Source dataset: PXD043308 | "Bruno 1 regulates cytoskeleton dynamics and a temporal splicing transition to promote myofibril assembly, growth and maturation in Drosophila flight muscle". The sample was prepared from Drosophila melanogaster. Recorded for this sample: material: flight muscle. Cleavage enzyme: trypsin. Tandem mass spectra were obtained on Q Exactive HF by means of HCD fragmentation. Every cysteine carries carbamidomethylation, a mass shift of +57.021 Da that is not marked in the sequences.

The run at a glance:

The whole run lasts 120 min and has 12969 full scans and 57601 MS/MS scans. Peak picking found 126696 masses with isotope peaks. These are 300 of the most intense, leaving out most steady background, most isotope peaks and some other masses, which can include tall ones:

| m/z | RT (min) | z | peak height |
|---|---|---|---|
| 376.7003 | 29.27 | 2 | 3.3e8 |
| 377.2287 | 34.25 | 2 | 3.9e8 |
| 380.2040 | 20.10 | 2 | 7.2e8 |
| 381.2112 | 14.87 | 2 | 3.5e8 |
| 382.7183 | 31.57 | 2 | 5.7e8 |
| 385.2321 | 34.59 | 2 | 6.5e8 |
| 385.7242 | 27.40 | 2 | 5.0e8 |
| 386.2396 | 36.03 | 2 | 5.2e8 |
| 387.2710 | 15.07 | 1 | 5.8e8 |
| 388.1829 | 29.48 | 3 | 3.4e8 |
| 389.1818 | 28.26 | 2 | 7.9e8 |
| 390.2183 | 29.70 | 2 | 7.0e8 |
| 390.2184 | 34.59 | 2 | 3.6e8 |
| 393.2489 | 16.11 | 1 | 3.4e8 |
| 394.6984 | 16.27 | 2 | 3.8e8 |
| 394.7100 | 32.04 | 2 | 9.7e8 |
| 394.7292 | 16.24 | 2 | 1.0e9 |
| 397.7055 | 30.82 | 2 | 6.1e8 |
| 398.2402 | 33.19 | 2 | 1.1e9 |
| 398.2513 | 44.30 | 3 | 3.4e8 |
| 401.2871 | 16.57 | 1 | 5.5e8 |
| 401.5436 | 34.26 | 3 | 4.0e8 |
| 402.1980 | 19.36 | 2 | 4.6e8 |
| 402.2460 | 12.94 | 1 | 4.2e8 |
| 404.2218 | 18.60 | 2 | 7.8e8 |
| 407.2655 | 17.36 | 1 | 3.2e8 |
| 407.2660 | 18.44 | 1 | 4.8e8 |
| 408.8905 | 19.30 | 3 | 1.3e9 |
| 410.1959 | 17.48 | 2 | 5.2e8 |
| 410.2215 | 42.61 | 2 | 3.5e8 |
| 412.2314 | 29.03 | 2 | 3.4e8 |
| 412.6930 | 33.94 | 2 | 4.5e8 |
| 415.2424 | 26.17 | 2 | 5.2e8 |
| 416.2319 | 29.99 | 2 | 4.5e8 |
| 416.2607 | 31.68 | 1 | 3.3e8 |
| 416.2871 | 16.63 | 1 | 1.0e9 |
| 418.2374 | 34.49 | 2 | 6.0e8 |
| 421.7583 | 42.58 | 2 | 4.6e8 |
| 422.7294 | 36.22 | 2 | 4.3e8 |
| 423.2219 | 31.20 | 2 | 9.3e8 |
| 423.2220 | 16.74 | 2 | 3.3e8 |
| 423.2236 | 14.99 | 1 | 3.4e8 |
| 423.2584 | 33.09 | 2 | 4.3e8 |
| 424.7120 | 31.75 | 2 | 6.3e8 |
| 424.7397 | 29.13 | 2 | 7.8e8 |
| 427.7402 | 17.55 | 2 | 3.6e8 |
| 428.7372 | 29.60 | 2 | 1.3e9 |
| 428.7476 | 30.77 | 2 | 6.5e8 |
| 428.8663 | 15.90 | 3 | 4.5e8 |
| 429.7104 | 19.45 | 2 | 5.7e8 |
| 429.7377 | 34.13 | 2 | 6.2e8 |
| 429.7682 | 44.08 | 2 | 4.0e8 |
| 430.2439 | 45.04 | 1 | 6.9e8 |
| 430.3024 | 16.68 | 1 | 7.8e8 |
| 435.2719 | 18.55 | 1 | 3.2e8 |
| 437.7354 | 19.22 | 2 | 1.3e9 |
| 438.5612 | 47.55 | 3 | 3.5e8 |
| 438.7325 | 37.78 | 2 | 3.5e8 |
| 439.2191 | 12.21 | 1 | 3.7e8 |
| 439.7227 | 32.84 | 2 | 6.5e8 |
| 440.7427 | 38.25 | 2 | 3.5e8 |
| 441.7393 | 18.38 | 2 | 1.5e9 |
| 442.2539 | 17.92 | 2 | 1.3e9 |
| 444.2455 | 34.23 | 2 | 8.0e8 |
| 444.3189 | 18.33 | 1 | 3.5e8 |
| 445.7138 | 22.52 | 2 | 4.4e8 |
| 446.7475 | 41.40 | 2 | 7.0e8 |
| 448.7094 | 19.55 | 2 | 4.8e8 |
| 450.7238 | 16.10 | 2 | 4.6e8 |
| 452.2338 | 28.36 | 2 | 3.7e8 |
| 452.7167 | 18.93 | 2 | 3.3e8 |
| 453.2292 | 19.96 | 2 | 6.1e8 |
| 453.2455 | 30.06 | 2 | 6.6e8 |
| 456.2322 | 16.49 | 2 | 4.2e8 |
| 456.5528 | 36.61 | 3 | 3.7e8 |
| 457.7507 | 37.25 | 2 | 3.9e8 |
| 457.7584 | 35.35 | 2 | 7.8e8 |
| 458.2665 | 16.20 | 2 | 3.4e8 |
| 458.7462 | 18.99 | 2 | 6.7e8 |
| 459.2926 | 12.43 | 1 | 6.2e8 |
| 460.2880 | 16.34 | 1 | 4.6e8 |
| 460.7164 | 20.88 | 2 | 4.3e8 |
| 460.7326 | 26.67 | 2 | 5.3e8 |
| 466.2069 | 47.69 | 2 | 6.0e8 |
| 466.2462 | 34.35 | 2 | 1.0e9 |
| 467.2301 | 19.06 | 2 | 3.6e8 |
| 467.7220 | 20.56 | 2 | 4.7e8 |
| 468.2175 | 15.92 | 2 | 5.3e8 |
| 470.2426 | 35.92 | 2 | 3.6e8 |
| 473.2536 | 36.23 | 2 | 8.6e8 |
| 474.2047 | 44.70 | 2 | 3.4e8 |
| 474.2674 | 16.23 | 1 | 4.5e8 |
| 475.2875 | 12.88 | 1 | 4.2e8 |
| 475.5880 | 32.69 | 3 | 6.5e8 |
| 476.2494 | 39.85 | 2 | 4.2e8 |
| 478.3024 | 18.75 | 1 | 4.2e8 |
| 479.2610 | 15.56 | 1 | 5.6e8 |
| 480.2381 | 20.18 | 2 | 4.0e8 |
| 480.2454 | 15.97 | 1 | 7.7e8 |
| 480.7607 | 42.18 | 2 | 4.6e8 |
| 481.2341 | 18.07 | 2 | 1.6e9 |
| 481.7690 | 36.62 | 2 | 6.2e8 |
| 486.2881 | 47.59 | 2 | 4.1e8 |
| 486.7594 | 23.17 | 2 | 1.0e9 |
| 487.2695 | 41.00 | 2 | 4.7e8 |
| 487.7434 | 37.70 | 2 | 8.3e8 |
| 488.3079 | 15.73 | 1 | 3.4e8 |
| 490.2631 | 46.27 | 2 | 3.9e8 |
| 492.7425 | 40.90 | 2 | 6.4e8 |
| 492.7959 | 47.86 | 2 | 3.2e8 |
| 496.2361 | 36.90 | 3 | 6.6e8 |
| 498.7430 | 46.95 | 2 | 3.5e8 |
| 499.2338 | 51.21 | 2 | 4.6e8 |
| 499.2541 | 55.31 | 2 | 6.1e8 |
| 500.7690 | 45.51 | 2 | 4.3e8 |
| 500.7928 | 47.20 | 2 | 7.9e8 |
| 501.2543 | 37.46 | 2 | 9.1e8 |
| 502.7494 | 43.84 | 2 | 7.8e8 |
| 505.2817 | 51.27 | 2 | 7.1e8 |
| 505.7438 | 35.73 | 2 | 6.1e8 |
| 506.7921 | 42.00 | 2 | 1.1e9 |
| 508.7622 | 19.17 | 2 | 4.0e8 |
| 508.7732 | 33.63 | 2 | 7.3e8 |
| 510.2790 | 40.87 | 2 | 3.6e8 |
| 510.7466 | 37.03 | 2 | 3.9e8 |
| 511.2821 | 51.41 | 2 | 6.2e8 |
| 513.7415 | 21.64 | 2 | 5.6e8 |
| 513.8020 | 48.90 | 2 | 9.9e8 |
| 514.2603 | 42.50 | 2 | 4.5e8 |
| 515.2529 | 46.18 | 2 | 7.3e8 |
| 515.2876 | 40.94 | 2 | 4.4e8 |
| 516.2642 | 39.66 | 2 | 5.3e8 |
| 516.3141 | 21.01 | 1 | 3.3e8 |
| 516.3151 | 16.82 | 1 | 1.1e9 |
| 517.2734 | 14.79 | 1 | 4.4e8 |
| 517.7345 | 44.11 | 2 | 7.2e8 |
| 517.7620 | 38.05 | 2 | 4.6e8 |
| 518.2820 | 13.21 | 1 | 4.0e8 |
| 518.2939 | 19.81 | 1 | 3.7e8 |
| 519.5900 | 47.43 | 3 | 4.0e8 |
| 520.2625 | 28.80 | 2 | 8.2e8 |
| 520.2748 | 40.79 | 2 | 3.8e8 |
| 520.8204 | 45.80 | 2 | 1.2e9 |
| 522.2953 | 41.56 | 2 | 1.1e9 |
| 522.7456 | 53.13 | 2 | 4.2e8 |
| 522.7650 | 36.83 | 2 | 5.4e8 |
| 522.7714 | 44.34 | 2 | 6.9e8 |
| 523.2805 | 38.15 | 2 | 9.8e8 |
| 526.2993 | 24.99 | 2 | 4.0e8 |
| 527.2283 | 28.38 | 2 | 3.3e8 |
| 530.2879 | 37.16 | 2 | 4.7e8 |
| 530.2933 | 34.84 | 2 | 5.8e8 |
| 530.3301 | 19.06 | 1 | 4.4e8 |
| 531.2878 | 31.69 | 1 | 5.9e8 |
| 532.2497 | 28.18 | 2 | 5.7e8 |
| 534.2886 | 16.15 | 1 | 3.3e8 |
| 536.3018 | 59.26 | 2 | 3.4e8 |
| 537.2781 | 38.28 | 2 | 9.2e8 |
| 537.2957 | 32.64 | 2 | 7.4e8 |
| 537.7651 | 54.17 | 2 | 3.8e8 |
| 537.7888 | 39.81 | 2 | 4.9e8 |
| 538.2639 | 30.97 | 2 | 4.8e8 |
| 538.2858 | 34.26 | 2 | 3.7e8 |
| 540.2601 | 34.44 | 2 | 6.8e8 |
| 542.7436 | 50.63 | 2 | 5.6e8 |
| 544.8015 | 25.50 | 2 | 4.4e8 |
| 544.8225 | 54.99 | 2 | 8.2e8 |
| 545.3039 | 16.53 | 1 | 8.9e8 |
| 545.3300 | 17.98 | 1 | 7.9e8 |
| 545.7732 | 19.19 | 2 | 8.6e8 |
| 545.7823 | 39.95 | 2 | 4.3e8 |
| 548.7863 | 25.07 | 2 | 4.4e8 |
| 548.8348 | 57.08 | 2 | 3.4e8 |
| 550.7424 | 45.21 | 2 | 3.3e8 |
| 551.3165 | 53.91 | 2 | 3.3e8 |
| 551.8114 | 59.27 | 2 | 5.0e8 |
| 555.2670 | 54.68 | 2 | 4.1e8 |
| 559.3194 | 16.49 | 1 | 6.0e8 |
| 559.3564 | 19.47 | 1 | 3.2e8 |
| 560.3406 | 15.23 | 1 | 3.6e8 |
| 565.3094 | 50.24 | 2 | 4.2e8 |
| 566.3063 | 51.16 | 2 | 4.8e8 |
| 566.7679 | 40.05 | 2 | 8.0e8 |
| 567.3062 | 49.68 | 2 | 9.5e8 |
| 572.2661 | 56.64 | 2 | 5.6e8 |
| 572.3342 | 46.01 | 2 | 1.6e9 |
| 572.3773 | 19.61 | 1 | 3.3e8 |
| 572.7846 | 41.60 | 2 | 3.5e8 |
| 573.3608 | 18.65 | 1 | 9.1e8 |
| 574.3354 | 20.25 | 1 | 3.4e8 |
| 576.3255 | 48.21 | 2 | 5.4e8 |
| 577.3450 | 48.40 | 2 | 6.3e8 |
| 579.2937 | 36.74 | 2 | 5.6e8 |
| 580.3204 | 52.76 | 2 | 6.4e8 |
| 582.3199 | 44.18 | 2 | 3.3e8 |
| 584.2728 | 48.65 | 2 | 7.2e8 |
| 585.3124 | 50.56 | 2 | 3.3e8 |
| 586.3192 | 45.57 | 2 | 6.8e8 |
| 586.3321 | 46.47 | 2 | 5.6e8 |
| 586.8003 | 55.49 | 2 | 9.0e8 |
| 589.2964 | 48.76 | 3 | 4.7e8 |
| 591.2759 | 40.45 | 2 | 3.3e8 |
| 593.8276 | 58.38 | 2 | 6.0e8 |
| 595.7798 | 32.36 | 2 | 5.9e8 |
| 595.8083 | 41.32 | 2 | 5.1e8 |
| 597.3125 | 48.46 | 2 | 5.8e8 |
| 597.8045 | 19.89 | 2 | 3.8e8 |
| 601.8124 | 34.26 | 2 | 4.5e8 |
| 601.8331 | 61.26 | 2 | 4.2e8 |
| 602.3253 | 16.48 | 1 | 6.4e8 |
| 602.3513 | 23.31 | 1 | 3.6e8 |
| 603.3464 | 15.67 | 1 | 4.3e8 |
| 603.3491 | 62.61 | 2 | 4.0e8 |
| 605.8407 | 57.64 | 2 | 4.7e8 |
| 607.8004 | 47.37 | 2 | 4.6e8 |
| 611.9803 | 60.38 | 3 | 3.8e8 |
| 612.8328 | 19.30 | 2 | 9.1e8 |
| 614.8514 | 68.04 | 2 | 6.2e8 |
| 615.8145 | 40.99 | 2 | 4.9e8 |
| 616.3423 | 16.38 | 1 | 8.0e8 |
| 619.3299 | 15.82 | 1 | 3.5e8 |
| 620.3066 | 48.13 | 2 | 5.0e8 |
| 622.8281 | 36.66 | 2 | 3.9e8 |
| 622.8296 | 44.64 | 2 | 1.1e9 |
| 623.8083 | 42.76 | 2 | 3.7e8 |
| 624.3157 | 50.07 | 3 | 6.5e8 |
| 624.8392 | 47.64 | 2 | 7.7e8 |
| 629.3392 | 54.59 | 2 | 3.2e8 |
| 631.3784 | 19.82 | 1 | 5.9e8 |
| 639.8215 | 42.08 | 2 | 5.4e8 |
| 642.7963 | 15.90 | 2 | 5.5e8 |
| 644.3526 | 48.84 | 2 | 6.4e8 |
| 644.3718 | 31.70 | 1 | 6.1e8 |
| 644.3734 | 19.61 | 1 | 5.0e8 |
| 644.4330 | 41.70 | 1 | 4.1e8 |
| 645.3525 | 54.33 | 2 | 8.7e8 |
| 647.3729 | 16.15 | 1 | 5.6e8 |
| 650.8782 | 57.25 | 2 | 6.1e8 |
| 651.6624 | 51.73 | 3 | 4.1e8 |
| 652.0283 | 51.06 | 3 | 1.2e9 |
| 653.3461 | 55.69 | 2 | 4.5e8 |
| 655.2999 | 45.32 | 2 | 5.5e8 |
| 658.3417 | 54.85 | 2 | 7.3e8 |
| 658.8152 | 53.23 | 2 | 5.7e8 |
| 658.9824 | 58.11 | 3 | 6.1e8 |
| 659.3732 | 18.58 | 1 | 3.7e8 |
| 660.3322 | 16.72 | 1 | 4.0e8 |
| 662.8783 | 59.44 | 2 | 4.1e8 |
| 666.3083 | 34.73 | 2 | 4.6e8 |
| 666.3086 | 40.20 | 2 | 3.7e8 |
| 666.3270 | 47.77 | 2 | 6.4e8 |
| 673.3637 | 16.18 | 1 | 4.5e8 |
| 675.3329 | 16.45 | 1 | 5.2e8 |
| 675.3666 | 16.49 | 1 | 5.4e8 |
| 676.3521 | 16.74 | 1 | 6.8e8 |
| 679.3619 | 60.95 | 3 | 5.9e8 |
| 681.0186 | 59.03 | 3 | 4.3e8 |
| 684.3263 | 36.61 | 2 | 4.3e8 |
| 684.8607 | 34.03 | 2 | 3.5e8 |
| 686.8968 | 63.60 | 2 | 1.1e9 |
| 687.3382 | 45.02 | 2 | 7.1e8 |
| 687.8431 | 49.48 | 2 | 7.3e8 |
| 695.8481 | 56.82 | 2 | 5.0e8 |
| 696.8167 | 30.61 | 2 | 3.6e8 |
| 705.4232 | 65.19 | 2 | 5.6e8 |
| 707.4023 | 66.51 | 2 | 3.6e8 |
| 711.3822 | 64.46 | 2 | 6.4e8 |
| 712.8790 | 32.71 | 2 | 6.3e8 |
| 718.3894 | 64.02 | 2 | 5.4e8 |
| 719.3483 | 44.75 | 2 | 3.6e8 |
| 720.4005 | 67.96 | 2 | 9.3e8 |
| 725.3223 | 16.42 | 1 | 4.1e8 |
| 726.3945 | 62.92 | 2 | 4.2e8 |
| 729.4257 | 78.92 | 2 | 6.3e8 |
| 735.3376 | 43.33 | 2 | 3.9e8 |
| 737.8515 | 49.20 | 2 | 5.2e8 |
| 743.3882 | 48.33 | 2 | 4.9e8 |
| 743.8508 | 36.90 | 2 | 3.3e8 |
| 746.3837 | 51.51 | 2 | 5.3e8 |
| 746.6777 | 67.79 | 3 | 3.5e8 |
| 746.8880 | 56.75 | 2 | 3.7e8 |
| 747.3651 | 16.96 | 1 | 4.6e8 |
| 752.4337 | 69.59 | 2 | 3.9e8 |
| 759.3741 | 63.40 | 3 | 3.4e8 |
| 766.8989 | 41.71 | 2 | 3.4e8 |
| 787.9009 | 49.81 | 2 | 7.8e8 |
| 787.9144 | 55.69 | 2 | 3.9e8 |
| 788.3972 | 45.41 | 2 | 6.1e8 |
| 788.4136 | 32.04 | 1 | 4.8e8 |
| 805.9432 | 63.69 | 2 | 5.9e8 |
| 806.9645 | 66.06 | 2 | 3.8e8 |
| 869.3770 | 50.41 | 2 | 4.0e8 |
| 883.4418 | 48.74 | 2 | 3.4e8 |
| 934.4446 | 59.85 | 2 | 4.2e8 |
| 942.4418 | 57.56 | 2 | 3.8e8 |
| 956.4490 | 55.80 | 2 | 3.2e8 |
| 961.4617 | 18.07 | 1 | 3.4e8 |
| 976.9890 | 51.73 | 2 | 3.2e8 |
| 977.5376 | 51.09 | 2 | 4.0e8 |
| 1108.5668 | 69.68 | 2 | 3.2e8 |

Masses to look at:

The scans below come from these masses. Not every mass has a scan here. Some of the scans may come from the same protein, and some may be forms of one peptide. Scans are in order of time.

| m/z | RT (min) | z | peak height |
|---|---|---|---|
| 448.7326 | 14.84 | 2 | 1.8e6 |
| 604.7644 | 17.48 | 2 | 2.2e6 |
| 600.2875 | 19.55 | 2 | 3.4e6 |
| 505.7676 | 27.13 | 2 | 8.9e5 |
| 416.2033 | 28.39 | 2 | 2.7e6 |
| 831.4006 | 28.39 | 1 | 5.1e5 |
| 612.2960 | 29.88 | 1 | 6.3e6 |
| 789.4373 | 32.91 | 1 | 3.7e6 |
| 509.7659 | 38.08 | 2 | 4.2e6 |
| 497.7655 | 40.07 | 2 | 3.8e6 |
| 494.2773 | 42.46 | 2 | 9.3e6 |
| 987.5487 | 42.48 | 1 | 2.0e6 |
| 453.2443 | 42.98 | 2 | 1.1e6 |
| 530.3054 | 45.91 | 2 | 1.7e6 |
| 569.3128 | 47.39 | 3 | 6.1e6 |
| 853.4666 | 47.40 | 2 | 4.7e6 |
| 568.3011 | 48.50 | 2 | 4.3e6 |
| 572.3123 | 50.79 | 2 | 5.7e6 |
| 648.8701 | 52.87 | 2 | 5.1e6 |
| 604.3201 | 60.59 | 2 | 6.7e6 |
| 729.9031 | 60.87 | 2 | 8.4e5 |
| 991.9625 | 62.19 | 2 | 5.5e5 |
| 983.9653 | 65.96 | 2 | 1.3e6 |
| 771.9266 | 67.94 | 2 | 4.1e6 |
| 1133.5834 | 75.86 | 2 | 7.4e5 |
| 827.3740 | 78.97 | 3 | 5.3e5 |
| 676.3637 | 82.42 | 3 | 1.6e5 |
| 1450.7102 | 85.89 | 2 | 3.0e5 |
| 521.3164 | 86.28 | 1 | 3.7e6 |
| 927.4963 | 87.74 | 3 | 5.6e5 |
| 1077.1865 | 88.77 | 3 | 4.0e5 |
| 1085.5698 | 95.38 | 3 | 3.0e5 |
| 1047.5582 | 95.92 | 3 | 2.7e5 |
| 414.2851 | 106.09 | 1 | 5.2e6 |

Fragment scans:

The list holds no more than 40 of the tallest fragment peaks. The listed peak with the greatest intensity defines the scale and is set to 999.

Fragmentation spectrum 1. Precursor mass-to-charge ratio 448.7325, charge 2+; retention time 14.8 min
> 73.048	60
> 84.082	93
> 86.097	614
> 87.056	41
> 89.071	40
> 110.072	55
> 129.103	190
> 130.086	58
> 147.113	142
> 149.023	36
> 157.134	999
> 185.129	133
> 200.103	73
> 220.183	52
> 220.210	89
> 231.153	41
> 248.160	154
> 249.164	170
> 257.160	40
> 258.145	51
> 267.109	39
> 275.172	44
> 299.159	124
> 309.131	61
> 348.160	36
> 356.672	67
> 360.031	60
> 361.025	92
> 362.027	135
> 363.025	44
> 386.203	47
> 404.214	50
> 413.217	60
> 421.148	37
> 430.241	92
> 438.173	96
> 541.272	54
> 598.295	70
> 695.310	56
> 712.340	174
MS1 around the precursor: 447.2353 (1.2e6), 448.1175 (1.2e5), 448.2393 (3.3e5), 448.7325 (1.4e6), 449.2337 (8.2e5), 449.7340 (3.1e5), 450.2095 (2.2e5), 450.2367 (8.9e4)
Peak annotations: y(1) +K 147.113, y(2) +Q 275.172, y(3) +E 404.214, y(4) +H 541.272, y(5) +G 598.295, y(6) +N 712.340, y(6)^2+ 356.672, y(7)^2+ +I 413.217, b(2) +AI 185.129, y(1)-H2O 129.103, y(1)-NH3 130.086, y(2)-H2O 257.160, y(2)-NH3 258.145, y(3)-H2O 386.203, y(6)-NH3 695.310, y(6)-NH3^2+ 348.160, a(2) 157.134, internal HE 267.109, internal NGH 309.131, internal NGHE 438.173, immonium K-NH3 84.082, immonium L/I 86.097, immonium N 87.056, immonium H 110.072
Sequence: AINGHEQK
Conf.: very high, 99%
Also possible: none in contention

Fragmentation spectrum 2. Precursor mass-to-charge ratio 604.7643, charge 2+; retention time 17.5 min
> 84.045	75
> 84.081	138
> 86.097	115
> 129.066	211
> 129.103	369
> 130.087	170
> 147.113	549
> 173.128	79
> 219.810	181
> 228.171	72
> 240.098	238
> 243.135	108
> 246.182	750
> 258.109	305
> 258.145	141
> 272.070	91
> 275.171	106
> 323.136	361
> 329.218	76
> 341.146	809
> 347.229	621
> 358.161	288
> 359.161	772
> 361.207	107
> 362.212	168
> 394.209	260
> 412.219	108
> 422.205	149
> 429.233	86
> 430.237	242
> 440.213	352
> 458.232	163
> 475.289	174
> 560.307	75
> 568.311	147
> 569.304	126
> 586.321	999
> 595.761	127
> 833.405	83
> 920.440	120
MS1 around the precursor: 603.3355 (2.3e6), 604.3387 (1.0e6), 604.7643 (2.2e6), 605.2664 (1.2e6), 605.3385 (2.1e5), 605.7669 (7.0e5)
Peak annotations: y(1) +K 147.113, y(2) +Q 275.171, y(5) +DAV 560.307, y(8) +GSE 833.405, y(9) +S 920.440, y(1)-H2O 129.103, y(1)-NH3 130.087, y(2)-NH3 258.145, b(2)-NH3 272.070, p-H2O^2+ 595.761, immonium E-H2O 84.045, immonium K-NH3 84.081
Sequence: QCSGSEDAVQK
Conf.: high, 90%
Also possible: none in contention

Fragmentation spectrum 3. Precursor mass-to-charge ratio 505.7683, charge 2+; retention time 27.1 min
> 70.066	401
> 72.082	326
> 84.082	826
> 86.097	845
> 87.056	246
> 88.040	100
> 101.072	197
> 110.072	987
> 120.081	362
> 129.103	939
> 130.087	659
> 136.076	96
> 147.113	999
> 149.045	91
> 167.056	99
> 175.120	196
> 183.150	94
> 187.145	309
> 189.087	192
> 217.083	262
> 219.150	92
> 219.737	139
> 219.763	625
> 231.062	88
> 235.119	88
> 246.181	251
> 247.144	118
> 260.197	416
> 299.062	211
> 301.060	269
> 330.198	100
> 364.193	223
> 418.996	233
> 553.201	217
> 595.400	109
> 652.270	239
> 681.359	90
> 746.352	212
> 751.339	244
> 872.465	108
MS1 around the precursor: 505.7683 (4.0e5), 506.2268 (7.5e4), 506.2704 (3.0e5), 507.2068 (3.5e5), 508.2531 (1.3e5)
Peak annotations: y(1) +K 147.113, y(2) +L 260.197, y(5) +HVV 595.400, b(2) +DD 231.062, b(5) +NAH 553.201, b(6) +V 652.270, b(7) +V 751.339, y(1)-H2O 129.103, y(1)-NH3 130.087, a(1) 88.040, immonium V 72.082, immonium K-NH3 84.082, immonium L/I 86.097, immonium N 87.056, immonium H 110.072
Sequence: DDNAHVVLK
Conf.: very high, 99%
Also possible: none in contention

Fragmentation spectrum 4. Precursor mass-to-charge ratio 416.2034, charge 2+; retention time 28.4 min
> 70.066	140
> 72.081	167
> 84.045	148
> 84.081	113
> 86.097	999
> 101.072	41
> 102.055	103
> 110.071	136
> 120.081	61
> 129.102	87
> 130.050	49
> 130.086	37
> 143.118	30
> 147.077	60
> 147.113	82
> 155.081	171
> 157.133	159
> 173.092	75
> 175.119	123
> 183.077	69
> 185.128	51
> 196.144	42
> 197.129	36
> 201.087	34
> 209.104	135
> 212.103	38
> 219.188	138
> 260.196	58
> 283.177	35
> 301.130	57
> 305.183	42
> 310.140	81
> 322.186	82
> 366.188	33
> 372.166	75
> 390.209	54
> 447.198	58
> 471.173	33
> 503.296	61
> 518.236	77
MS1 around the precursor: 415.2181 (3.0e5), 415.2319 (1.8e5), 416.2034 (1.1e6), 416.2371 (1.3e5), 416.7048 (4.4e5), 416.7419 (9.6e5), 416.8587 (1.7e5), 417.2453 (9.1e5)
Peak annotations: y(1) +Q 147.077, y(2) +Y 310.140, y(3) +H 447.198, y(4) +A 518.236, b(2) +EA 201.087, y(1)-NH3 130.050, b(2)-H2O 183.077, a(1) 102.055, a(2) 173.092, internal AL-CO 157.133, internal AL 185.128, internal AH 209.104, internal HY 301.130, internal LAH 322.186, internal AHY 372.166, immonium E-H2O 84.045, immonium L/I 86.097, immonium Q 101.072, immonium H 110.071
Sequence: EALAHYQ
Conf.: very high, 99%
Also possible: none in contention

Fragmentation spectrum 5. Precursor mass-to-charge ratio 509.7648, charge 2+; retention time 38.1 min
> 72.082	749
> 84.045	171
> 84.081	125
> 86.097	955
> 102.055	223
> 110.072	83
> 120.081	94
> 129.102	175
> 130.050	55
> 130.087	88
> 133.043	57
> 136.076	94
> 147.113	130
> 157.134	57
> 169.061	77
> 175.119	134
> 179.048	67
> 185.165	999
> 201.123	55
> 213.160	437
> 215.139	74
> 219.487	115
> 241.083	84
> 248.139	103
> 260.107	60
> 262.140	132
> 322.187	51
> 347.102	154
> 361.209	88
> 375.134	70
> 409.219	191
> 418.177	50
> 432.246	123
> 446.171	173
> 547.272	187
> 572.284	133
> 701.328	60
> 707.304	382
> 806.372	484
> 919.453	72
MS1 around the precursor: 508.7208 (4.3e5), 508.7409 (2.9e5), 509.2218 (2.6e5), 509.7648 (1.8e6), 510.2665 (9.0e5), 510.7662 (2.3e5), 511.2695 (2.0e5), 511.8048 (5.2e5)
Peak annotations: y(1) +K 147.113, y(2) +D 262.140, y(3) +V 361.209, y(4) +A 432.246, y(5) +D 547.272, y(6) +C 707.304, y(7) +V 806.372, y(8) +L 919.453, b(2) +VL 213.160, y(1)-H2O 129.102, y(1)-NH3 130.087, a(2) 185.165, internal VC 260.107, internal CDA 347.102, internal VCD 375.134, internal VCDA 446.171, immonium V 72.082, immonium K-NH3 84.081, immonium L/I 86.097, immonium C(cam) 133.043
Sequence: VLVCDAVDK
Conf.: very high, 99%
Also possible: none in contention

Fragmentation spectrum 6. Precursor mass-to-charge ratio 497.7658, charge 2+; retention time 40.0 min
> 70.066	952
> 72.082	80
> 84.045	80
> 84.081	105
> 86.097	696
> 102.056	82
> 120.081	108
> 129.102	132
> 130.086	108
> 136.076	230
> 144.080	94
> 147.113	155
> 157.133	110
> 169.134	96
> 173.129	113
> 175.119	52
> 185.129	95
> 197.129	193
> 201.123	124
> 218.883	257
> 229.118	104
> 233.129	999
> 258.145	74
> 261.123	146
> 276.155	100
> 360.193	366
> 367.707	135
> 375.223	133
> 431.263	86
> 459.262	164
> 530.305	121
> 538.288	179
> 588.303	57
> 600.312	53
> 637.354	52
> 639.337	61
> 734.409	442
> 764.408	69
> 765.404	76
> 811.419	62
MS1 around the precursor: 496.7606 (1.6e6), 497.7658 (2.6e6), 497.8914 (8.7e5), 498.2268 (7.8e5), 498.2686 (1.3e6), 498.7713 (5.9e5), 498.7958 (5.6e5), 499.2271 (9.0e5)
Peak annotations: y(1) +K 147.113, y(2) +E 276.155, y(3) +V 375.223, y(4) +Y 538.288, y(5) +V 637.354, y(6) +P 734.409, y(6)^2+ 367.707, b(2) +PY 261.123, y(1)-H2O 129.102, y(1)-NH3 130.086, y(2)-H2O 258.145, a(2) 233.129, internal PV-CO 169.134, internal PV 197.129, internal VE-CO 201.123, internal VE 229.118, internal YPV 360.193, internal PVYV 459.262, internal PVYVE 588.303, immonium P 70.066, immonium V 72.082, immonium E-H2O 84.045, immonium K-NH3 84.081, immonium E 102.056, immonium Y 136.076
Sequence: PYPVYVEK
Conf.: very high, 99%
Also possible: none in contention

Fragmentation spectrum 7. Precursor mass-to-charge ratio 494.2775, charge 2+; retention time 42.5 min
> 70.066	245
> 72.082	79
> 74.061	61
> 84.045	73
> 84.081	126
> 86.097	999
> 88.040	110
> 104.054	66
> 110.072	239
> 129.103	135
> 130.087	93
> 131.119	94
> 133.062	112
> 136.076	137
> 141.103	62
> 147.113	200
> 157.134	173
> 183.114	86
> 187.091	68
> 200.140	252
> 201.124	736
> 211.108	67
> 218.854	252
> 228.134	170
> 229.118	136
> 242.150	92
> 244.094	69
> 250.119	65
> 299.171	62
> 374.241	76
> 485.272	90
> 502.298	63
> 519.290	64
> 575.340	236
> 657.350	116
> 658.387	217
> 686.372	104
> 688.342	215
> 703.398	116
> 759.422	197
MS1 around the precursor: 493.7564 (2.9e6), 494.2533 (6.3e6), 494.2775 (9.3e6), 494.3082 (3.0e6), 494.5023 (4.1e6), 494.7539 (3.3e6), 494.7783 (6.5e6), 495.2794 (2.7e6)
Peak annotations: y(1) +K 147.113, y(3) +NL 374.241, y(4) +Q 502.298, y(6) +GV 658.387, b(2) +DL 229.118, y(1)-H2O 129.103, y(1)-NH3 130.087, b(2)-H2O 211.108, a(1) 88.040, a(2) 201.124, p-H2O^2+ 485.272, internal VQ-CO 200.140, internal VQ 228.134, immonium V 72.082, immonium T 74.061, immonium Q-NH3 84.045, immonium K-NH3 84.081, immonium L/I 86.097
Sequence: DLTGVQNLK
Conf.: very high, 99%
Also possible: none in contention

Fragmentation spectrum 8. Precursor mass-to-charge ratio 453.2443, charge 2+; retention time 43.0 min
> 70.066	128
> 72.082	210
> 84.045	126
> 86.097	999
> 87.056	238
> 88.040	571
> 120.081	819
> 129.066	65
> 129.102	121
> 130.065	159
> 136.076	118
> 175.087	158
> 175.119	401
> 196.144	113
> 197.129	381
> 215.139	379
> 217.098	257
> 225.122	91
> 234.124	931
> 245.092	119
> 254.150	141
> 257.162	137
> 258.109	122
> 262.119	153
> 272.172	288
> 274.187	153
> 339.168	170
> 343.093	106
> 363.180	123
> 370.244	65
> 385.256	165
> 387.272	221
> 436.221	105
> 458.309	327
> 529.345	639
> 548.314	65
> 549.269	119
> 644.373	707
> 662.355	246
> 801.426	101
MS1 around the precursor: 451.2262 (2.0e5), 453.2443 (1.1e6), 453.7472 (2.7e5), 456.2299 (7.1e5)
Peak annotations: y(1) +R 175.119, y(2) +V 274.187, y(3) +I 387.272, y(4) +A 458.309, y(5) +A 529.345, y(6) +D 644.373, b(2) +NF 262.119, y(2)-NH3 257.162, y(3)-NH3 370.244, b(2)-NH3 245.092, a(1) 87.056, a(2) 234.124, internal DAA 258.109, immonium V 72.082, immonium L/I 86.097, immonium D 88.040, immonium F 120.081
Sequence: NFDAAIVR
Conf.: very high, 99%
Also possible: none in contention

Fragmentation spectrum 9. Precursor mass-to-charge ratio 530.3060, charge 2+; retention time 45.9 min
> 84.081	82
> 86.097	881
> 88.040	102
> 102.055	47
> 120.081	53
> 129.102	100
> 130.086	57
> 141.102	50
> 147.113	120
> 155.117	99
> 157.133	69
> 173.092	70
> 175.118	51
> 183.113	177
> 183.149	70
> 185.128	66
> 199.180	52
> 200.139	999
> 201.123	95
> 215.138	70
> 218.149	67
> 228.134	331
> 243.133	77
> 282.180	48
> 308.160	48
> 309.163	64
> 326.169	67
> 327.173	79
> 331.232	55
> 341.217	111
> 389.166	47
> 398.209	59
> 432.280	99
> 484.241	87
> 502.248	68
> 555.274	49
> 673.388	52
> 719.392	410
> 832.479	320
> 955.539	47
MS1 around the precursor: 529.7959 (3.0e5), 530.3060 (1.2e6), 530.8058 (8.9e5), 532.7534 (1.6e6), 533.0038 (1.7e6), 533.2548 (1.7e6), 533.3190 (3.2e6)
Peak annotations: y(1) +K 147.113, y(2) +A 218.149, y(3) +L 331.232, y(4) +T 432.280, y(7) +SAE 719.392, y(8) +I 832.479, b(2) +NL 228.134, b(3) +I 341.217, y(1)-H2O 129.102, y(1)-NH3 130.086, y(2)-NH3 201.123, a(2) 200.139, internal LA-CO 157.133, internal LA 185.128, internal TL 215.138, internal SAET 389.166, immonium K-NH3 84.081, immonium L/I 86.097, immonium E 102.055
Sequence: NLISAETLAK
Conf.: very high, 99%
Also possible: none in contention

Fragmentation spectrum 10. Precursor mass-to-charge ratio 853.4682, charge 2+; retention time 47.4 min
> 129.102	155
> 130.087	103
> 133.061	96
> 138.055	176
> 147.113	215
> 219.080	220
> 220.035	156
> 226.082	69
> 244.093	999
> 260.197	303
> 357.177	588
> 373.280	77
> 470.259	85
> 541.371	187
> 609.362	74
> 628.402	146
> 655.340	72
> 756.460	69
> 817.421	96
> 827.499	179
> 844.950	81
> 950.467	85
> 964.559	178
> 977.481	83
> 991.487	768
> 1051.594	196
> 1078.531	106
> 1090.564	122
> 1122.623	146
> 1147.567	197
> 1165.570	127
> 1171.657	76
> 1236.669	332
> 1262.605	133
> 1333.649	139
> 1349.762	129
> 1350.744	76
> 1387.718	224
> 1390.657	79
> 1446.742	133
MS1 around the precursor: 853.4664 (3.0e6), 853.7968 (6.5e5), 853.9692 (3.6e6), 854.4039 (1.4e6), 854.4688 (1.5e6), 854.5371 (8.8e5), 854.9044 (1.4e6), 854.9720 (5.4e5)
Peak annotations: y(1) +K 147.113, y(2) +L 260.197, y(3) +I 373.280, y(5) +PA 541.371, y(6) +S 628.402, y(7) +Q 756.460, y(8) +A 827.499, y(9) +H 964.559, y(10) +S 1051.594, y(11) +A 1122.623, y(12) +N 1236.669, y(13) +I 1349.762, b(2) +DQ 244.093, b(3) +L 357.177, b(4) +I 470.259, b(6) +NA 655.340, b(9) +SHA 950.467, b(10) +Q 1078.531, b(11) +S 1165.570, b(12) +P 1262.605, b(13) +A 1333.649, b(14) +I 1446.742, y(1)-H2O 129.102, y(1)-NH3 130.087, b(2)-H2O 226.082, p-NH3^2+ 844.950
Sequence: DQLINASHAQSPAILK
Conf.: very high, 99%
Also possible: none in contention

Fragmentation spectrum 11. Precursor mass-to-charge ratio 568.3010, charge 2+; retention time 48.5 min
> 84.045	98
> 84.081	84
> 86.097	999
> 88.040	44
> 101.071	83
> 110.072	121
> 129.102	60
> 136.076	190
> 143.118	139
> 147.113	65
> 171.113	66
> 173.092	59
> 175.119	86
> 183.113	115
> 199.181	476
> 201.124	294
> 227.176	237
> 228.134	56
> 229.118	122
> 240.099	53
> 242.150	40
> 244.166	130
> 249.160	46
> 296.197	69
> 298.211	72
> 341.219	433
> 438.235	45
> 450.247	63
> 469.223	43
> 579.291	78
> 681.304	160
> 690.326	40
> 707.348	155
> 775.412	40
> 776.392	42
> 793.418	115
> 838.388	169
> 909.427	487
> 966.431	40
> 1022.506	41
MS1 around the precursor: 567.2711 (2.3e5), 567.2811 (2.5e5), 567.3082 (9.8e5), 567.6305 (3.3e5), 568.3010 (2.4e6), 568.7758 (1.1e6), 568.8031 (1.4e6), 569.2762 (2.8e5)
Peak annotations: y(1) +R 175.119, y(3) +QF 450.247, y(4) +E 579.291, y(5) +Q 707.348, y(6) +M 838.388, y(7) +A 909.427, y(8) +L 1022.506, b(2) +LL 227.176, b(3) +A 298.211, y(5)-NH3 690.326, a(2) 199.181, immonium E-H2O 84.045, immonium L/I 86.097, immonium Q 101.071
Sequence: LLAMQEQFR
Conf.: very high, 99%
Also possible: none in contention

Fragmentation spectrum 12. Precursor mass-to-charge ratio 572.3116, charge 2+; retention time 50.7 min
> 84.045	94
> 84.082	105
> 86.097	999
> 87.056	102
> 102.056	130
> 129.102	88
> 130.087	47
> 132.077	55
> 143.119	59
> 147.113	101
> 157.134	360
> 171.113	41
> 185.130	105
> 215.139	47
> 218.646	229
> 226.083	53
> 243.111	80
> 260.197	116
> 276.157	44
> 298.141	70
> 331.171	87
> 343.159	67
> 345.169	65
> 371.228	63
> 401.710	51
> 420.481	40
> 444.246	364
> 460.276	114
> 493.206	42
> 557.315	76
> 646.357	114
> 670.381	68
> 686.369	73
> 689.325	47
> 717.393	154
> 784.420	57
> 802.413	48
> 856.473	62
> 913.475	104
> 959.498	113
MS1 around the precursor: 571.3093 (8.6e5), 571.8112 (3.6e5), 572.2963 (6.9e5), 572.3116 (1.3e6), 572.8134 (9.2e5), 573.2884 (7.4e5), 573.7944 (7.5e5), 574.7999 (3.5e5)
Peak annotations: y(1) +K 147.113, y(2) +L 260.197, y(4) +AE 460.276, y(5) +W 646.357, y(6) +A 717.393, y(8) +NQ 959.498, b(2) +AL 185.130, y(1)-H2O 129.102, y(1)-NH3 130.087, y(3)-H2O 371.228, a(2) 157.134, internal NQ 243.111, immonium E-H2O 84.045, immonium K-NH3 84.082, immonium L/I 86.097, immonium N 87.056, immonium E 102.056
Sequence: ALNQAWAELK
Conf.: very high, 99%
Also possible: none in contention

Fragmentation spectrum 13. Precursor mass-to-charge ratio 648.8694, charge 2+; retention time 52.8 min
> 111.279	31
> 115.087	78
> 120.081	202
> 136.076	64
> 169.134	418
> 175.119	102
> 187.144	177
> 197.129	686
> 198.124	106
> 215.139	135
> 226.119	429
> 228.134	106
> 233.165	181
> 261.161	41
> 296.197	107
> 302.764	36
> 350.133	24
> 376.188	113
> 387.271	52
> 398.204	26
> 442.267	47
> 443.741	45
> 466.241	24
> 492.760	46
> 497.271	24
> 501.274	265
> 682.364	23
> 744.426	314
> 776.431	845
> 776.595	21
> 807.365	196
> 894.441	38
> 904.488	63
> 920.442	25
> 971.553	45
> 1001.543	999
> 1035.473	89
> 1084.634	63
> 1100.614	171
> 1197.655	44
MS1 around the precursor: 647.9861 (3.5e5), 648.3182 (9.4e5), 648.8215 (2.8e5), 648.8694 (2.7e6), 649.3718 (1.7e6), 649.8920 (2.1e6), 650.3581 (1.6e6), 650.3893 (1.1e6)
Peak annotations: y(1) +R 175.119, y(3) +VI 387.271, y(6) +PYE 776.431, y(7) +Q 904.488, y(8) +P 1001.543, y(8)^2+ 501.274, y(9) +V 1100.614, y(10) +P 1197.655, b(2) +VP 197.129, b(3) +V 296.197, y(7)-H2O^2+ 443.741, y(8)-NH3^2+ 492.760, a(2) 169.134, internal PQ-CO 198.124, internal PQ 226.119, immonium Y 136.076
Sequence: VPVPQPYEVIR
Conf.: very high, 99%
Also possible: none in contention

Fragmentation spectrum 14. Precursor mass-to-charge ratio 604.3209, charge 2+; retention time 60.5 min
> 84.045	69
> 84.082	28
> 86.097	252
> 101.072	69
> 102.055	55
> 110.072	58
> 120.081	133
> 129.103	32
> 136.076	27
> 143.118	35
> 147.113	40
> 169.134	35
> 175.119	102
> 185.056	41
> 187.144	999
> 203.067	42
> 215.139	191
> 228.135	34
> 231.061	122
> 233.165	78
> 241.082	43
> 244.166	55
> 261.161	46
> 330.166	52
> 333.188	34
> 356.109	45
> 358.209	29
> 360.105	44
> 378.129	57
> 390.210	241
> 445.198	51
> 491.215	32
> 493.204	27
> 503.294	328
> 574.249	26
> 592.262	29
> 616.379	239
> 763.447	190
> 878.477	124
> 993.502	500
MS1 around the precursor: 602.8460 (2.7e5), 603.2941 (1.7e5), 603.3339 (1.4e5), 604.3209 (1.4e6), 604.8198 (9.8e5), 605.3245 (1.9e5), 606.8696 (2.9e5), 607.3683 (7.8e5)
Peak annotations: y(1) +R 175.119, y(3) +SA 333.188, y(4) +G 390.210, y(5) +L 503.294, y(6) +I 616.379, y(7) +F 763.447, y(8) +D 878.477, y(9) +D 993.502, b(2) +TL 215.139, b(3) +D 330.166, b(4) +D 445.198, b(5) +F 592.262, b(5)-H2O 574.249, a(2) 187.144, internal DD-CO 203.067, internal DD 231.061, internal FI-CO 233.165, internal FI 261.161, internal DDF 378.129, internal LDDF 491.215, immonium L/I 86.097, immonium F 120.081
Sequence: TLDDFILGSAR
Conf.: very high, 99%
Also possible: none in contention

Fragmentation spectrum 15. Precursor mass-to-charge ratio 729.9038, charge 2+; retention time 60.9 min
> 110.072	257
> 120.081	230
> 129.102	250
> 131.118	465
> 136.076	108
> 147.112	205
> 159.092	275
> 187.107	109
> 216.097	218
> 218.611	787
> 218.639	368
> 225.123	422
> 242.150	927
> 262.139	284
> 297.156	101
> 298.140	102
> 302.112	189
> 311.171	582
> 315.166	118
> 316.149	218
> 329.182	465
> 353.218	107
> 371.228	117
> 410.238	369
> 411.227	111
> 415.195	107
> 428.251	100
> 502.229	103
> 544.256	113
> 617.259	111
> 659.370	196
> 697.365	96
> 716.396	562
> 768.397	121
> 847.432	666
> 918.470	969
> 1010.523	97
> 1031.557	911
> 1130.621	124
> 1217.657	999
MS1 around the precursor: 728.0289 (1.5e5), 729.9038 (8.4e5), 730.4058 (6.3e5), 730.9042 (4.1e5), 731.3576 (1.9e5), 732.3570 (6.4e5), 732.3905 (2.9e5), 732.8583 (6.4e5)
Peak annotations: y(1) +K 147.112, y(2) +D 262.139, y(6) 659.370, y(7) +G 716.396, y(8) +M 847.432, y(9) +A 918.470, y(10) +L 1031.557, y(11) +V 1130.621, y(12) +S 1217.657, b(2) +IQ 242.150, b(3) +S 329.182, b(4) +V 428.251, y(1)-H2O 129.102, b(2)-NH3 225.123, b(3)-H2O 311.171, b(4)-H2O 410.238, b(4)-NH3 411.227, internal SV 187.107, internal QS 216.097, internal QSV-H2O 297.156, internal QSV 315.166, internal SVLA 371.228
Sequence: IQSVLAMGGNLIDK
Conf.: very high, 99%
Also possible: none in contention

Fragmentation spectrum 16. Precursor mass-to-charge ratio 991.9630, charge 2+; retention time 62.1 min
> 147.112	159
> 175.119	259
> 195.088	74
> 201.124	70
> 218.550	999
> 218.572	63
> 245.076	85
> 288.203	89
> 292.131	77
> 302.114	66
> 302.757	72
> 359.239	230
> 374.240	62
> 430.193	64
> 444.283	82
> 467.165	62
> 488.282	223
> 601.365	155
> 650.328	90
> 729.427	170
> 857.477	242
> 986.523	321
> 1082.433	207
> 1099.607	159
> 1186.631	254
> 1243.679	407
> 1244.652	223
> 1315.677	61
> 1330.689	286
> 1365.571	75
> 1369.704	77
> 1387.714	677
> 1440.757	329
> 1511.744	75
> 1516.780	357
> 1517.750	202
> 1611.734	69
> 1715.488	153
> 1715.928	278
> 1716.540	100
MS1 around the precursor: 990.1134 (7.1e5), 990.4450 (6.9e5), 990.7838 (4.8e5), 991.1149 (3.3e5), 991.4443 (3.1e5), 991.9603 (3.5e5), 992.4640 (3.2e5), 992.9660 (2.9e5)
Peak annotations: y(1) +R 175.119, y(2) +L 288.203, y(3) +A 359.239, y(4) +E 488.282, y(5) +L 601.365, y(6) +Q 729.427, y(7) +Q 857.477, y(8) +E 986.523, y(9) +L 1099.607, y(10) +S 1186.631, y(11) +G 1243.679, y(12) +S 1330.689, y(13) +G 1387.714, y(14) +E 1516.780, b(4) 467.165, y(13)-H2O 1369.704, b(3)-H2O 302.114, a(3) 292.131, internal SL 201.124
Sequence: TSMM[+15.9949]EGSGSLEQQLEALR
Conf.: high, 95%
Also possible: none in contention

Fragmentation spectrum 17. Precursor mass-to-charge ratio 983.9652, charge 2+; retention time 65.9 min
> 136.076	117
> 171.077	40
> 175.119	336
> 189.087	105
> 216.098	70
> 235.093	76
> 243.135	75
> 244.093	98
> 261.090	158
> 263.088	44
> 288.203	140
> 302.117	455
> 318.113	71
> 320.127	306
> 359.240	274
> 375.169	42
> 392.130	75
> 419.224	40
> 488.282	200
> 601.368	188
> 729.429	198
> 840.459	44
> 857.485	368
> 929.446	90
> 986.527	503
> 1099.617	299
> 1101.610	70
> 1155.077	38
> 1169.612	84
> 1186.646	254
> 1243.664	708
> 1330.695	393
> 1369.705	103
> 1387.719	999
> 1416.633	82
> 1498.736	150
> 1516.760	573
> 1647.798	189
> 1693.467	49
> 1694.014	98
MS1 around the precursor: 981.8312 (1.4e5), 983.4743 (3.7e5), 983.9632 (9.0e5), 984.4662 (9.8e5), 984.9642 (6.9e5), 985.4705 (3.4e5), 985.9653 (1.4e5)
Relative to scan 16, this peptide measures about 16.00 Da lighter. The peaks in common include that scan's y(7), y(8), y(9), y(10), y(11), y(12), y(13) and y(14).
Peak annotations: y(1) +R 175.119, y(2) +L 288.203, y(3) +A 359.240, y(4) +E 488.282, y(5) +L 601.368, y(6) +Q 729.429, y(7) +Q 857.485, y(8) +E 986.527, y(9) +L 1099.617, y(10) +S 1186.646, y(11) +G 1243.664, y(12) +S 1330.695, y(13) +G 1387.719, y(14) +E 1516.760, y(15) +M 1647.798, b(2) +TS 189.087, b(3) +M 320.127, y(7)-NH3 840.459, y(10)-NH3 1169.612, y(13)-H2O 1369.705, b(2)-H2O 171.077, b(3)-H2O 302.117, internal MM-CO 235.093, internal LE 243.135, internal ME 261.090, internal MM 263.088, internal MEG 318.113, internal MME 392.130
Sequence: TSMMEGSGSLEQQLEALR
Conf.: very high, 99%
Also possible: none in contention

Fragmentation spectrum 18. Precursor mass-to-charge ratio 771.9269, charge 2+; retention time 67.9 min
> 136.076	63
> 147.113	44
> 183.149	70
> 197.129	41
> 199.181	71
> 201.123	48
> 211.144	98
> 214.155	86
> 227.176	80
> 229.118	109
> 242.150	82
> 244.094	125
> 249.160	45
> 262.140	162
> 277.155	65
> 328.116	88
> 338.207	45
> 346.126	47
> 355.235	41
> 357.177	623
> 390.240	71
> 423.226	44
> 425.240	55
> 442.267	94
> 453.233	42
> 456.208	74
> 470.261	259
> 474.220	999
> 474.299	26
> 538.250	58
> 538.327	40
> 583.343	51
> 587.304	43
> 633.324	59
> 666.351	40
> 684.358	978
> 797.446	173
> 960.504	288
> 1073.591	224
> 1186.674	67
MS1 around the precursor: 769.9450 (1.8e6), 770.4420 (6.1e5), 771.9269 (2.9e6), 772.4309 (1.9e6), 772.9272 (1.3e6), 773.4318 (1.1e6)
Peak annotations: y(1) +K 147.113, y(2) +D 262.140, y(4) +PD 474.220, y(5) +L 587.304, y(6) +P 684.358, y(7) +I 797.446, y(8) +Y 960.504, y(9) +I 1073.591, y(10) +L 1186.674, b(2) +LD 229.118, b(3) +Q 357.177, b(4) +L 470.261, b(5) +I 583.343, y(4)-H2O 456.208, y(6)-H2O 666.351, b(4)-NH3 453.233, a(2) 201.123, a(4) 442.267, internal IP-CO 183.149, internal LI-CO 199.181, internal IP 211.144, internal QL-CO 214.155, internal LI 227.176, internal QL 242.150, internal DQ 244.094, internal IY-CO 249.160, internal IY 277.155, internal PDD 328.116, internal QLI 355.235, internal LIY 390.240, internal PLPD 423.226, internal PLPDD 538.250, immonium Y 136.076
Sequence: LDQLIYIPLPDDK
Conf.: very high, 99%
Also possible: none in contention

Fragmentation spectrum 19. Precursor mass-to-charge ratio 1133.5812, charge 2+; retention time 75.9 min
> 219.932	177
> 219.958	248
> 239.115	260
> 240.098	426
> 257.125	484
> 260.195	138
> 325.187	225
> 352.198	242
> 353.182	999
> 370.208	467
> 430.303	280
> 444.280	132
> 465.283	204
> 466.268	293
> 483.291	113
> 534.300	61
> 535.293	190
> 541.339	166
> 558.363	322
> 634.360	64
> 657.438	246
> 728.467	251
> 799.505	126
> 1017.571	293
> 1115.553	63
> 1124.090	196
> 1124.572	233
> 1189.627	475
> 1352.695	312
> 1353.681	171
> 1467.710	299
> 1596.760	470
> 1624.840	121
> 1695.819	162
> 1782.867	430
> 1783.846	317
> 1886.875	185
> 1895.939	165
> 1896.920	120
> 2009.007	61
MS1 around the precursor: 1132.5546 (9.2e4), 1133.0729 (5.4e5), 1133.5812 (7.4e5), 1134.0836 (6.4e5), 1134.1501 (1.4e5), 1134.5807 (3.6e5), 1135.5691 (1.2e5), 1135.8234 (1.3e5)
Peak annotations: y(2) +LK 260.195, y(4) +GL 430.303, y(5) +Q 558.363, y(6) +V 657.438, y(7) +A 728.467, y(8) +A 799.505, y(10) +SM 1017.571, y(12) +GD 1189.627, y(13) +Y 1352.695, y(14) +D 1467.710, y(15) +E 1596.760, y(16) +V 1695.819, y(17) +S 1782.867, y(18) +L 1895.939, y(19) +L 2009.007, b(2) +QQ 257.125, b(3) +L 370.208, b(4) +L 483.291, y(5)-NH3 541.339, b(2)-H2O 239.115, b(2)-NH3 240.098, b(3)-H2O 352.198, b(3)-NH3 353.182, b(4)-H2O 465.283, b(4)-NH3 466.268, b(10)-H2O 1115.553, p-H2O^2+ 1124.090, p-NH3^2+ 1124.572
Sequence: QQLLSVEDYGDSMAAVQGLLK as its M+1 isotope
Conf.: very high, 99%
Also possible: none in contention

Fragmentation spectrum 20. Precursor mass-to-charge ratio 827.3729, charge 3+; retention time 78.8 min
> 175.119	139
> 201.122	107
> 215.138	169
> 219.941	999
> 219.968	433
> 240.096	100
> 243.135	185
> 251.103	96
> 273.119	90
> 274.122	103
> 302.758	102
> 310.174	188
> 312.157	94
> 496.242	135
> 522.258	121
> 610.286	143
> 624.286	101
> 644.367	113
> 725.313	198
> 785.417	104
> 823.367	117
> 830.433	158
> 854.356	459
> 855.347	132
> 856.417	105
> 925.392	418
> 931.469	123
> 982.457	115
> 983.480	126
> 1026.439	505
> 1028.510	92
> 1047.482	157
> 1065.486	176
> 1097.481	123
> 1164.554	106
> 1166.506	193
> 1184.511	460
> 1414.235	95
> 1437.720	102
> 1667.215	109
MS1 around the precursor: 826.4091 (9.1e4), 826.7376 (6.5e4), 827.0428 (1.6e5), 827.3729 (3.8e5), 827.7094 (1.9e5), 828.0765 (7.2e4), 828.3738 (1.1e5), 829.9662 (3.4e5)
Peak annotations: -
Sequence: unidentified

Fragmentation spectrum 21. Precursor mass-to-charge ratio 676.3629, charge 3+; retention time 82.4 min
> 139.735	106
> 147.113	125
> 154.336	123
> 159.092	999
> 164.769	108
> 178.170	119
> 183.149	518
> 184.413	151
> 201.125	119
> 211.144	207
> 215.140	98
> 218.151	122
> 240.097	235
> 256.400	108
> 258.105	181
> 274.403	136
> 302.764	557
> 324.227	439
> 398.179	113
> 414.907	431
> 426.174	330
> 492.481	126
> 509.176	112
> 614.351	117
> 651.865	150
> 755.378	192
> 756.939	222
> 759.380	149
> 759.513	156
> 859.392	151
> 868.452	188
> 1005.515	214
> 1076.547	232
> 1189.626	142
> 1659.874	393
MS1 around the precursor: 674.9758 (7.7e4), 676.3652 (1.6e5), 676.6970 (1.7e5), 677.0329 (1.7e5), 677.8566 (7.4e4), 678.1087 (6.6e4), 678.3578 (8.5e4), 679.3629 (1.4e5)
Peak annotations: y(1) +K 147.113, y(2) +A 218.151, y(6) 755.378, y(7) +I 868.452, y(8) +H 1005.515, y(9) +A 1076.547, y(10) +I 1189.626, y(11)^2+ +L 651.865, y(13)^2+ +PI 756.939, b(2) +EQ 258.105, y(2)-NH3 201.125, b(2)-H2O 240.097, b(3)-H2O 426.174, internal PI-CO 183.149, internal PI 211.144, internal PIL 324.227, immonium W 159.092
Sequence: EQWAPILIAHINEFFAK
Conf.: very high, 99%
Also possible: none in contention

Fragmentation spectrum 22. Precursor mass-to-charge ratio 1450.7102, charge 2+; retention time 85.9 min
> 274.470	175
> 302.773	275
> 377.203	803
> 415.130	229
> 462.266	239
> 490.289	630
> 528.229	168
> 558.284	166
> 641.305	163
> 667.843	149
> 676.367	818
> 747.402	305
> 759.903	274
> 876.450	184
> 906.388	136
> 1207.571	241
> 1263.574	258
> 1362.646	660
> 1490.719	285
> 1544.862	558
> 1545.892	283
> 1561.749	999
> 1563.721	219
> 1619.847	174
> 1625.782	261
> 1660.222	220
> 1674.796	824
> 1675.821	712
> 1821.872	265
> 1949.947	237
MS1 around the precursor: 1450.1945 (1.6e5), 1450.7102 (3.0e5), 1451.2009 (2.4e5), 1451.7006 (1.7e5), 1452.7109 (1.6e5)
Peak annotations: y(3) +TEK 377.203, y(4) +I 490.289, y(5) +W 676.367, y(6) +A 747.402, y(7) +E 876.450, y(10) +EEE 1263.574, y(11) +V 1362.646, y(12) +Q 1490.719, y(13) +A 1561.749, y(14) +L 1674.796, y(15) +F 1821.872, y(16) +Q 1949.947, b(5) 558.284, b(6)-H2O 641.305, b(10)-H2O 1207.571
Sequence: LDESLTYQQFLAQVEEEEAWITEK as its M+1 isotope
Conf.: very high, 98%
Also possible: none in contention

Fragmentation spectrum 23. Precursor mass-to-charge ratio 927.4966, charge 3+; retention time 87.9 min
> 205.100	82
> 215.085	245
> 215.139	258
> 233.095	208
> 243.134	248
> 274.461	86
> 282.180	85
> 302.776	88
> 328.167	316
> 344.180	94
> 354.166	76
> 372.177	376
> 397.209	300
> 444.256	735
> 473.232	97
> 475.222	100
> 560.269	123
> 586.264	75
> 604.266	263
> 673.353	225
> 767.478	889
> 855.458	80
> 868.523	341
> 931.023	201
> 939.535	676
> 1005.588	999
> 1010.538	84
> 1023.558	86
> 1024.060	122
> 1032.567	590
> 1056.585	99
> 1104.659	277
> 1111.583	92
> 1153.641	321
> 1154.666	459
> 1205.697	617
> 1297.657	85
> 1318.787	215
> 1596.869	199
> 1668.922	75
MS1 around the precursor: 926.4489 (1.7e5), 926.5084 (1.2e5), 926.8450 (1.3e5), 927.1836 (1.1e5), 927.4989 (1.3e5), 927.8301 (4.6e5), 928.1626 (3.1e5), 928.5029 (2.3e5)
Peak annotations: y(4) 444.256, y(7) +PLI 767.478, y(8) +T 868.523, y(9) +H 1005.588, y(10) +V 1104.659, y(11) +T 1205.697, y(12) +I 1318.787, y(14) +DY 1596.869, y(17)^2+ +PLA 939.535, y(18)^2+ +W 1032.567, y(20)^2+ +EI 1153.641, b(2) +MT 233.095, b(4) +LE 475.222, b(5) +E 604.266, y(17)-NH3^2+ 931.023, y(18)-H2O^2+ 1023.558, y(18)-NH3^2+ 1024.060, b(2)-H2O 215.085, b(3)-H2O 328.167, a(2) 205.100, internal TL 215.139, internal LE 243.134, internal PLA 282.180, internal TLE 344.180, internal LEE-H2O 354.166, internal LEE 372.177, internal PLAD 397.209, internal PLADY 560.269, internal PLADYI 673.353
Sequence: MTLEEIWPLADYITVHTPLIPATR
Conf.: very high, 99%
Also possible: none in contention

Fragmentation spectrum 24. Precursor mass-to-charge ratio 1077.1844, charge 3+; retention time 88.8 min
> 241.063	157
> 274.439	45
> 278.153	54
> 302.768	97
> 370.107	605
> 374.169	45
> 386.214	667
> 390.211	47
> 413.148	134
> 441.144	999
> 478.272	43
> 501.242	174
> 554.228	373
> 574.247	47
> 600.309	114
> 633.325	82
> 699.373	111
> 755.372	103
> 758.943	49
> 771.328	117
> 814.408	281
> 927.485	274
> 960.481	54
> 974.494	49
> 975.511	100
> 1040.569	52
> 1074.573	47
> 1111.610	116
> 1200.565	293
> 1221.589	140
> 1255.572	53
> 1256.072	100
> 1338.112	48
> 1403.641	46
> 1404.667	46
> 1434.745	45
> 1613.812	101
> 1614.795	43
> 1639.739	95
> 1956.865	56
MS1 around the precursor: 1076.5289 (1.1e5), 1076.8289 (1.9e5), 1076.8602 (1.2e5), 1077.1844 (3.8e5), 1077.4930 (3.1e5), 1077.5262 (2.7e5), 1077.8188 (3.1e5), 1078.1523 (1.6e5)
Peak annotations: y(3) +PNR 386.214, y(4) +D 501.242, y(5) +V 600.309, y(6) +V 699.373, y(7) +D 814.408, y(8) +L 927.485, y(9) +I 1040.569, y(10) +A 1111.610, y(14) 1613.812, b(6) 633.325, b(9) +PMV 960.481, b(13) 1403.641, b(11)-H2O 1200.565, internal PEF 374.169, internal PEFEA 574.247
Sequence: ALGYDLPMVEEGQPDPEFEAILDVVDPNR as its M+1 isotope
Conf.: high, 90%
Also possible: none in contention

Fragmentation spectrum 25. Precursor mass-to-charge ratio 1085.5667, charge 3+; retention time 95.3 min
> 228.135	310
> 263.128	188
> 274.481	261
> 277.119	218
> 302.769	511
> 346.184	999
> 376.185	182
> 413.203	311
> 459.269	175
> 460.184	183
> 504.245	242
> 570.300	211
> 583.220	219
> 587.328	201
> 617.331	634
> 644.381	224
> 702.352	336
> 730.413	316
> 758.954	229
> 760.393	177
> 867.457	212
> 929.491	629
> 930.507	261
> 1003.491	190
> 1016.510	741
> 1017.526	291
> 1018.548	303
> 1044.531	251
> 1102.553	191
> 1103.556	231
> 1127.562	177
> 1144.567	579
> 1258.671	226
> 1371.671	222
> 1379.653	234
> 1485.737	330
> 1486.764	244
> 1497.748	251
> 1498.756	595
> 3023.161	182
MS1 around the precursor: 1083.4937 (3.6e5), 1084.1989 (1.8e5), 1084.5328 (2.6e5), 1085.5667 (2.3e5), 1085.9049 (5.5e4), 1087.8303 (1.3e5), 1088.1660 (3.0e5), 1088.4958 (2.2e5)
Peak annotations: y(3) +GRN 346.184, y(4) +I 459.269, y(5) +Q 587.328, y(6) +D 702.352, y(8) +QV 929.491, y(9) +S 1016.510, y(10) +Q 1144.567, y(13) +NNL 1485.737, b(2) +IN 228.135, b(5) +LFE 617.331, b(6) +I 730.413, y(5)-NH3 570.300, y(10)-NH3 1127.562, internal FE 277.119, internal VPSE 413.203, internal NLFE 504.245
Sequence: INLFEILGDQVPSEVINNLQSQVDQIGRN as its M+2 isotope
Conf.: moderate, 75%
Also possible: INLFEILGDQ[+0.9840]VPSEVINNLQSQVDQIGRN as its M+1 isotope (very low, 15%)

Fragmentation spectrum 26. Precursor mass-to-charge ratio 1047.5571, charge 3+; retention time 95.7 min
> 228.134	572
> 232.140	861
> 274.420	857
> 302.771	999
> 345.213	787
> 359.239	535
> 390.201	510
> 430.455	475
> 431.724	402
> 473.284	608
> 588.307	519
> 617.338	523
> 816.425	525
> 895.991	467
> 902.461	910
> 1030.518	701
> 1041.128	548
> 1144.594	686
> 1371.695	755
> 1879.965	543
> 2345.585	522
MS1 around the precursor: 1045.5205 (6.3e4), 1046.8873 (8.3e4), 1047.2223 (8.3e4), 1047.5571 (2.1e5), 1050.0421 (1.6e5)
Peak annotations: y(2) +GR 232.140, y(4) +QI 473.284, y(5) +D 588.307, y(8) +SQV 902.461, y(9) +Q 1030.518, y(12) +NNL 1371.695, b(2) +IN 228.134, b(5) +LFE 617.338, y(17)-NH3 1879.965, internal LFE 390.201
Sequence: INLFEILGDQVPSEVINNLQSQVDQIGR as its M+2 isotope
Conf.: high, 85%
Also possible: INLFEILGDQ[+0.9840]VPSEVINNLQSQVDQIGR as its M+1 isotope (very low, 5%)

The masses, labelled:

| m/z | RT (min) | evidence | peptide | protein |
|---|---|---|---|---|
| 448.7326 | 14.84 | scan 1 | AINGHEQK | alpha-Spec |
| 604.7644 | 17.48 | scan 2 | QCSGSEDAVQK | alpha-Spec |
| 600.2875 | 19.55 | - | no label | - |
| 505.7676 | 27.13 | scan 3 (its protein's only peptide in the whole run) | DDNAHVVLK | Uncharacterized protein, isoform E (A0A0B4KFK4) (rests on one peptide) |
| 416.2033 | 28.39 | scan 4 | EALAHYQ | Phgdh |
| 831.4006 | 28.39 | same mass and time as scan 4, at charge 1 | EALAHYQ | Phgdh |
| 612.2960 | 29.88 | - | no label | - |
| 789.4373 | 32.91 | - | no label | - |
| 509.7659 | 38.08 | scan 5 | VLVCDAVDK | Phgdh |
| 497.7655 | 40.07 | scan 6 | PYPVYVEK | Vajk3 |
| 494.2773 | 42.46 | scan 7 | DLTGVQNLK | alpha-Spec |
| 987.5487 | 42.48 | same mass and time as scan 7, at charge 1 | DLTGVQNLK | alpha-Spec |
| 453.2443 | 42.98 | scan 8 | NFDAAIVR | Phgdh |
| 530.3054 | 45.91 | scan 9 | NLISAETLAK | Phgdh |
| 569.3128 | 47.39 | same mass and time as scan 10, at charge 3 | DQLINASHAQSPAILK | alpha-Spec |
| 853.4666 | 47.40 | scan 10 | DQLINASHAQSPAILK | alpha-Spec |
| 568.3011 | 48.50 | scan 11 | LLAMQEQFR | alpha-Spec |
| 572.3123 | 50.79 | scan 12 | ALNQAWAELK | alpha-Spec |
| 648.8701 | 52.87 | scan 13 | VPVPQPYEVIR | Vajk3 |
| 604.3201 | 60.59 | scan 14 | TLDDFILGSAR | Jwa |
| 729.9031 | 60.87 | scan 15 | IQSVLAMGGNLIDK | alpha-Spec |
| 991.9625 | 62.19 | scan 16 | TSMM[+15.9949]EGSGSLEQQLEALR | alpha-Spec |
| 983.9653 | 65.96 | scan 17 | TSMMEGSGSLEQQLEALR | alpha-Spec |
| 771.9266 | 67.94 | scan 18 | LDQLIYIPLPDDK | TER94 |
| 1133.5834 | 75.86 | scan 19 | QQLLSVEDYGDSMAAVQGLLK as its M+1 isotope | alpha-Spec |
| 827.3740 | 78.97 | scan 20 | no label | - |
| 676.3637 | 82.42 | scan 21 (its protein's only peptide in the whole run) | EQWAPILIAHINEFFAK | GH15921p (Q9VK11) (rests on one peptide) |
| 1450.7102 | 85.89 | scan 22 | LDESLTYQQFLAQVEEEEAWITEK as its M+1 isotope | alpha-Spec |
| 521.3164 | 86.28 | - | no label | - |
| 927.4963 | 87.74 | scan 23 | MTLEEIWPLADYITVHTPLIPATR | Phgdh |
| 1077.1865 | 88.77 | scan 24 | ALGYDLPMVEEGQPDPEFEAILDVVDPNR as its M+1 isotope | alpha-Spec |
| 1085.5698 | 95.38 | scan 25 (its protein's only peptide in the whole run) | INLFEILGDQVPSEVINNLQSQVDQIGRN as its M+2 isotope (uncertain) | Uncharacterized protein, isoform A (Q9VKQ2) (rests on one peptide) |
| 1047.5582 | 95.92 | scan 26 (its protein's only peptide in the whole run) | INLFEILGDQVPSEVINNLQSQVDQIGR as its M+2 isotope | Uncharacterized protein, isoform A (Q9VKQ2) (rests on one peptide) |
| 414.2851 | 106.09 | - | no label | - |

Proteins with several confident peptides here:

- Scans 1, 2, 7, 10, 11, 12, 15, 16, 17, 19, 22 and 24: 11 peptides of Spectrin alpha chain (alpha-Spec, P13395). These scans cover residues 1441-1448, 1554-1567, 1569-1579, 1743-1751, 1795-1804, 1814-1858, 1989-2004, 2027-2035, 2174-2191 and 2296-2324 of its 2415 residues.
- Scans 4, 5, 8, 9 and 23: 5 peptides of GH03305p (Phgdh, Q9VKI8). These scans cover residues 8-16, 46-53, 191-224 and 326-332 of its 332 residues.
- Scans 6 and 13: 2 peptides of HL02234p (Vajk3, Q9V3Z9). These scans cover residues 148-158 and 211-218 of its 277 residues.
- Scans 25 and 26: 2 peptides of Uncharacterized protein, isoform A (Dmel\CG17127, Q9VKQ2). These scans cover residues 70-98 of its 98 residues.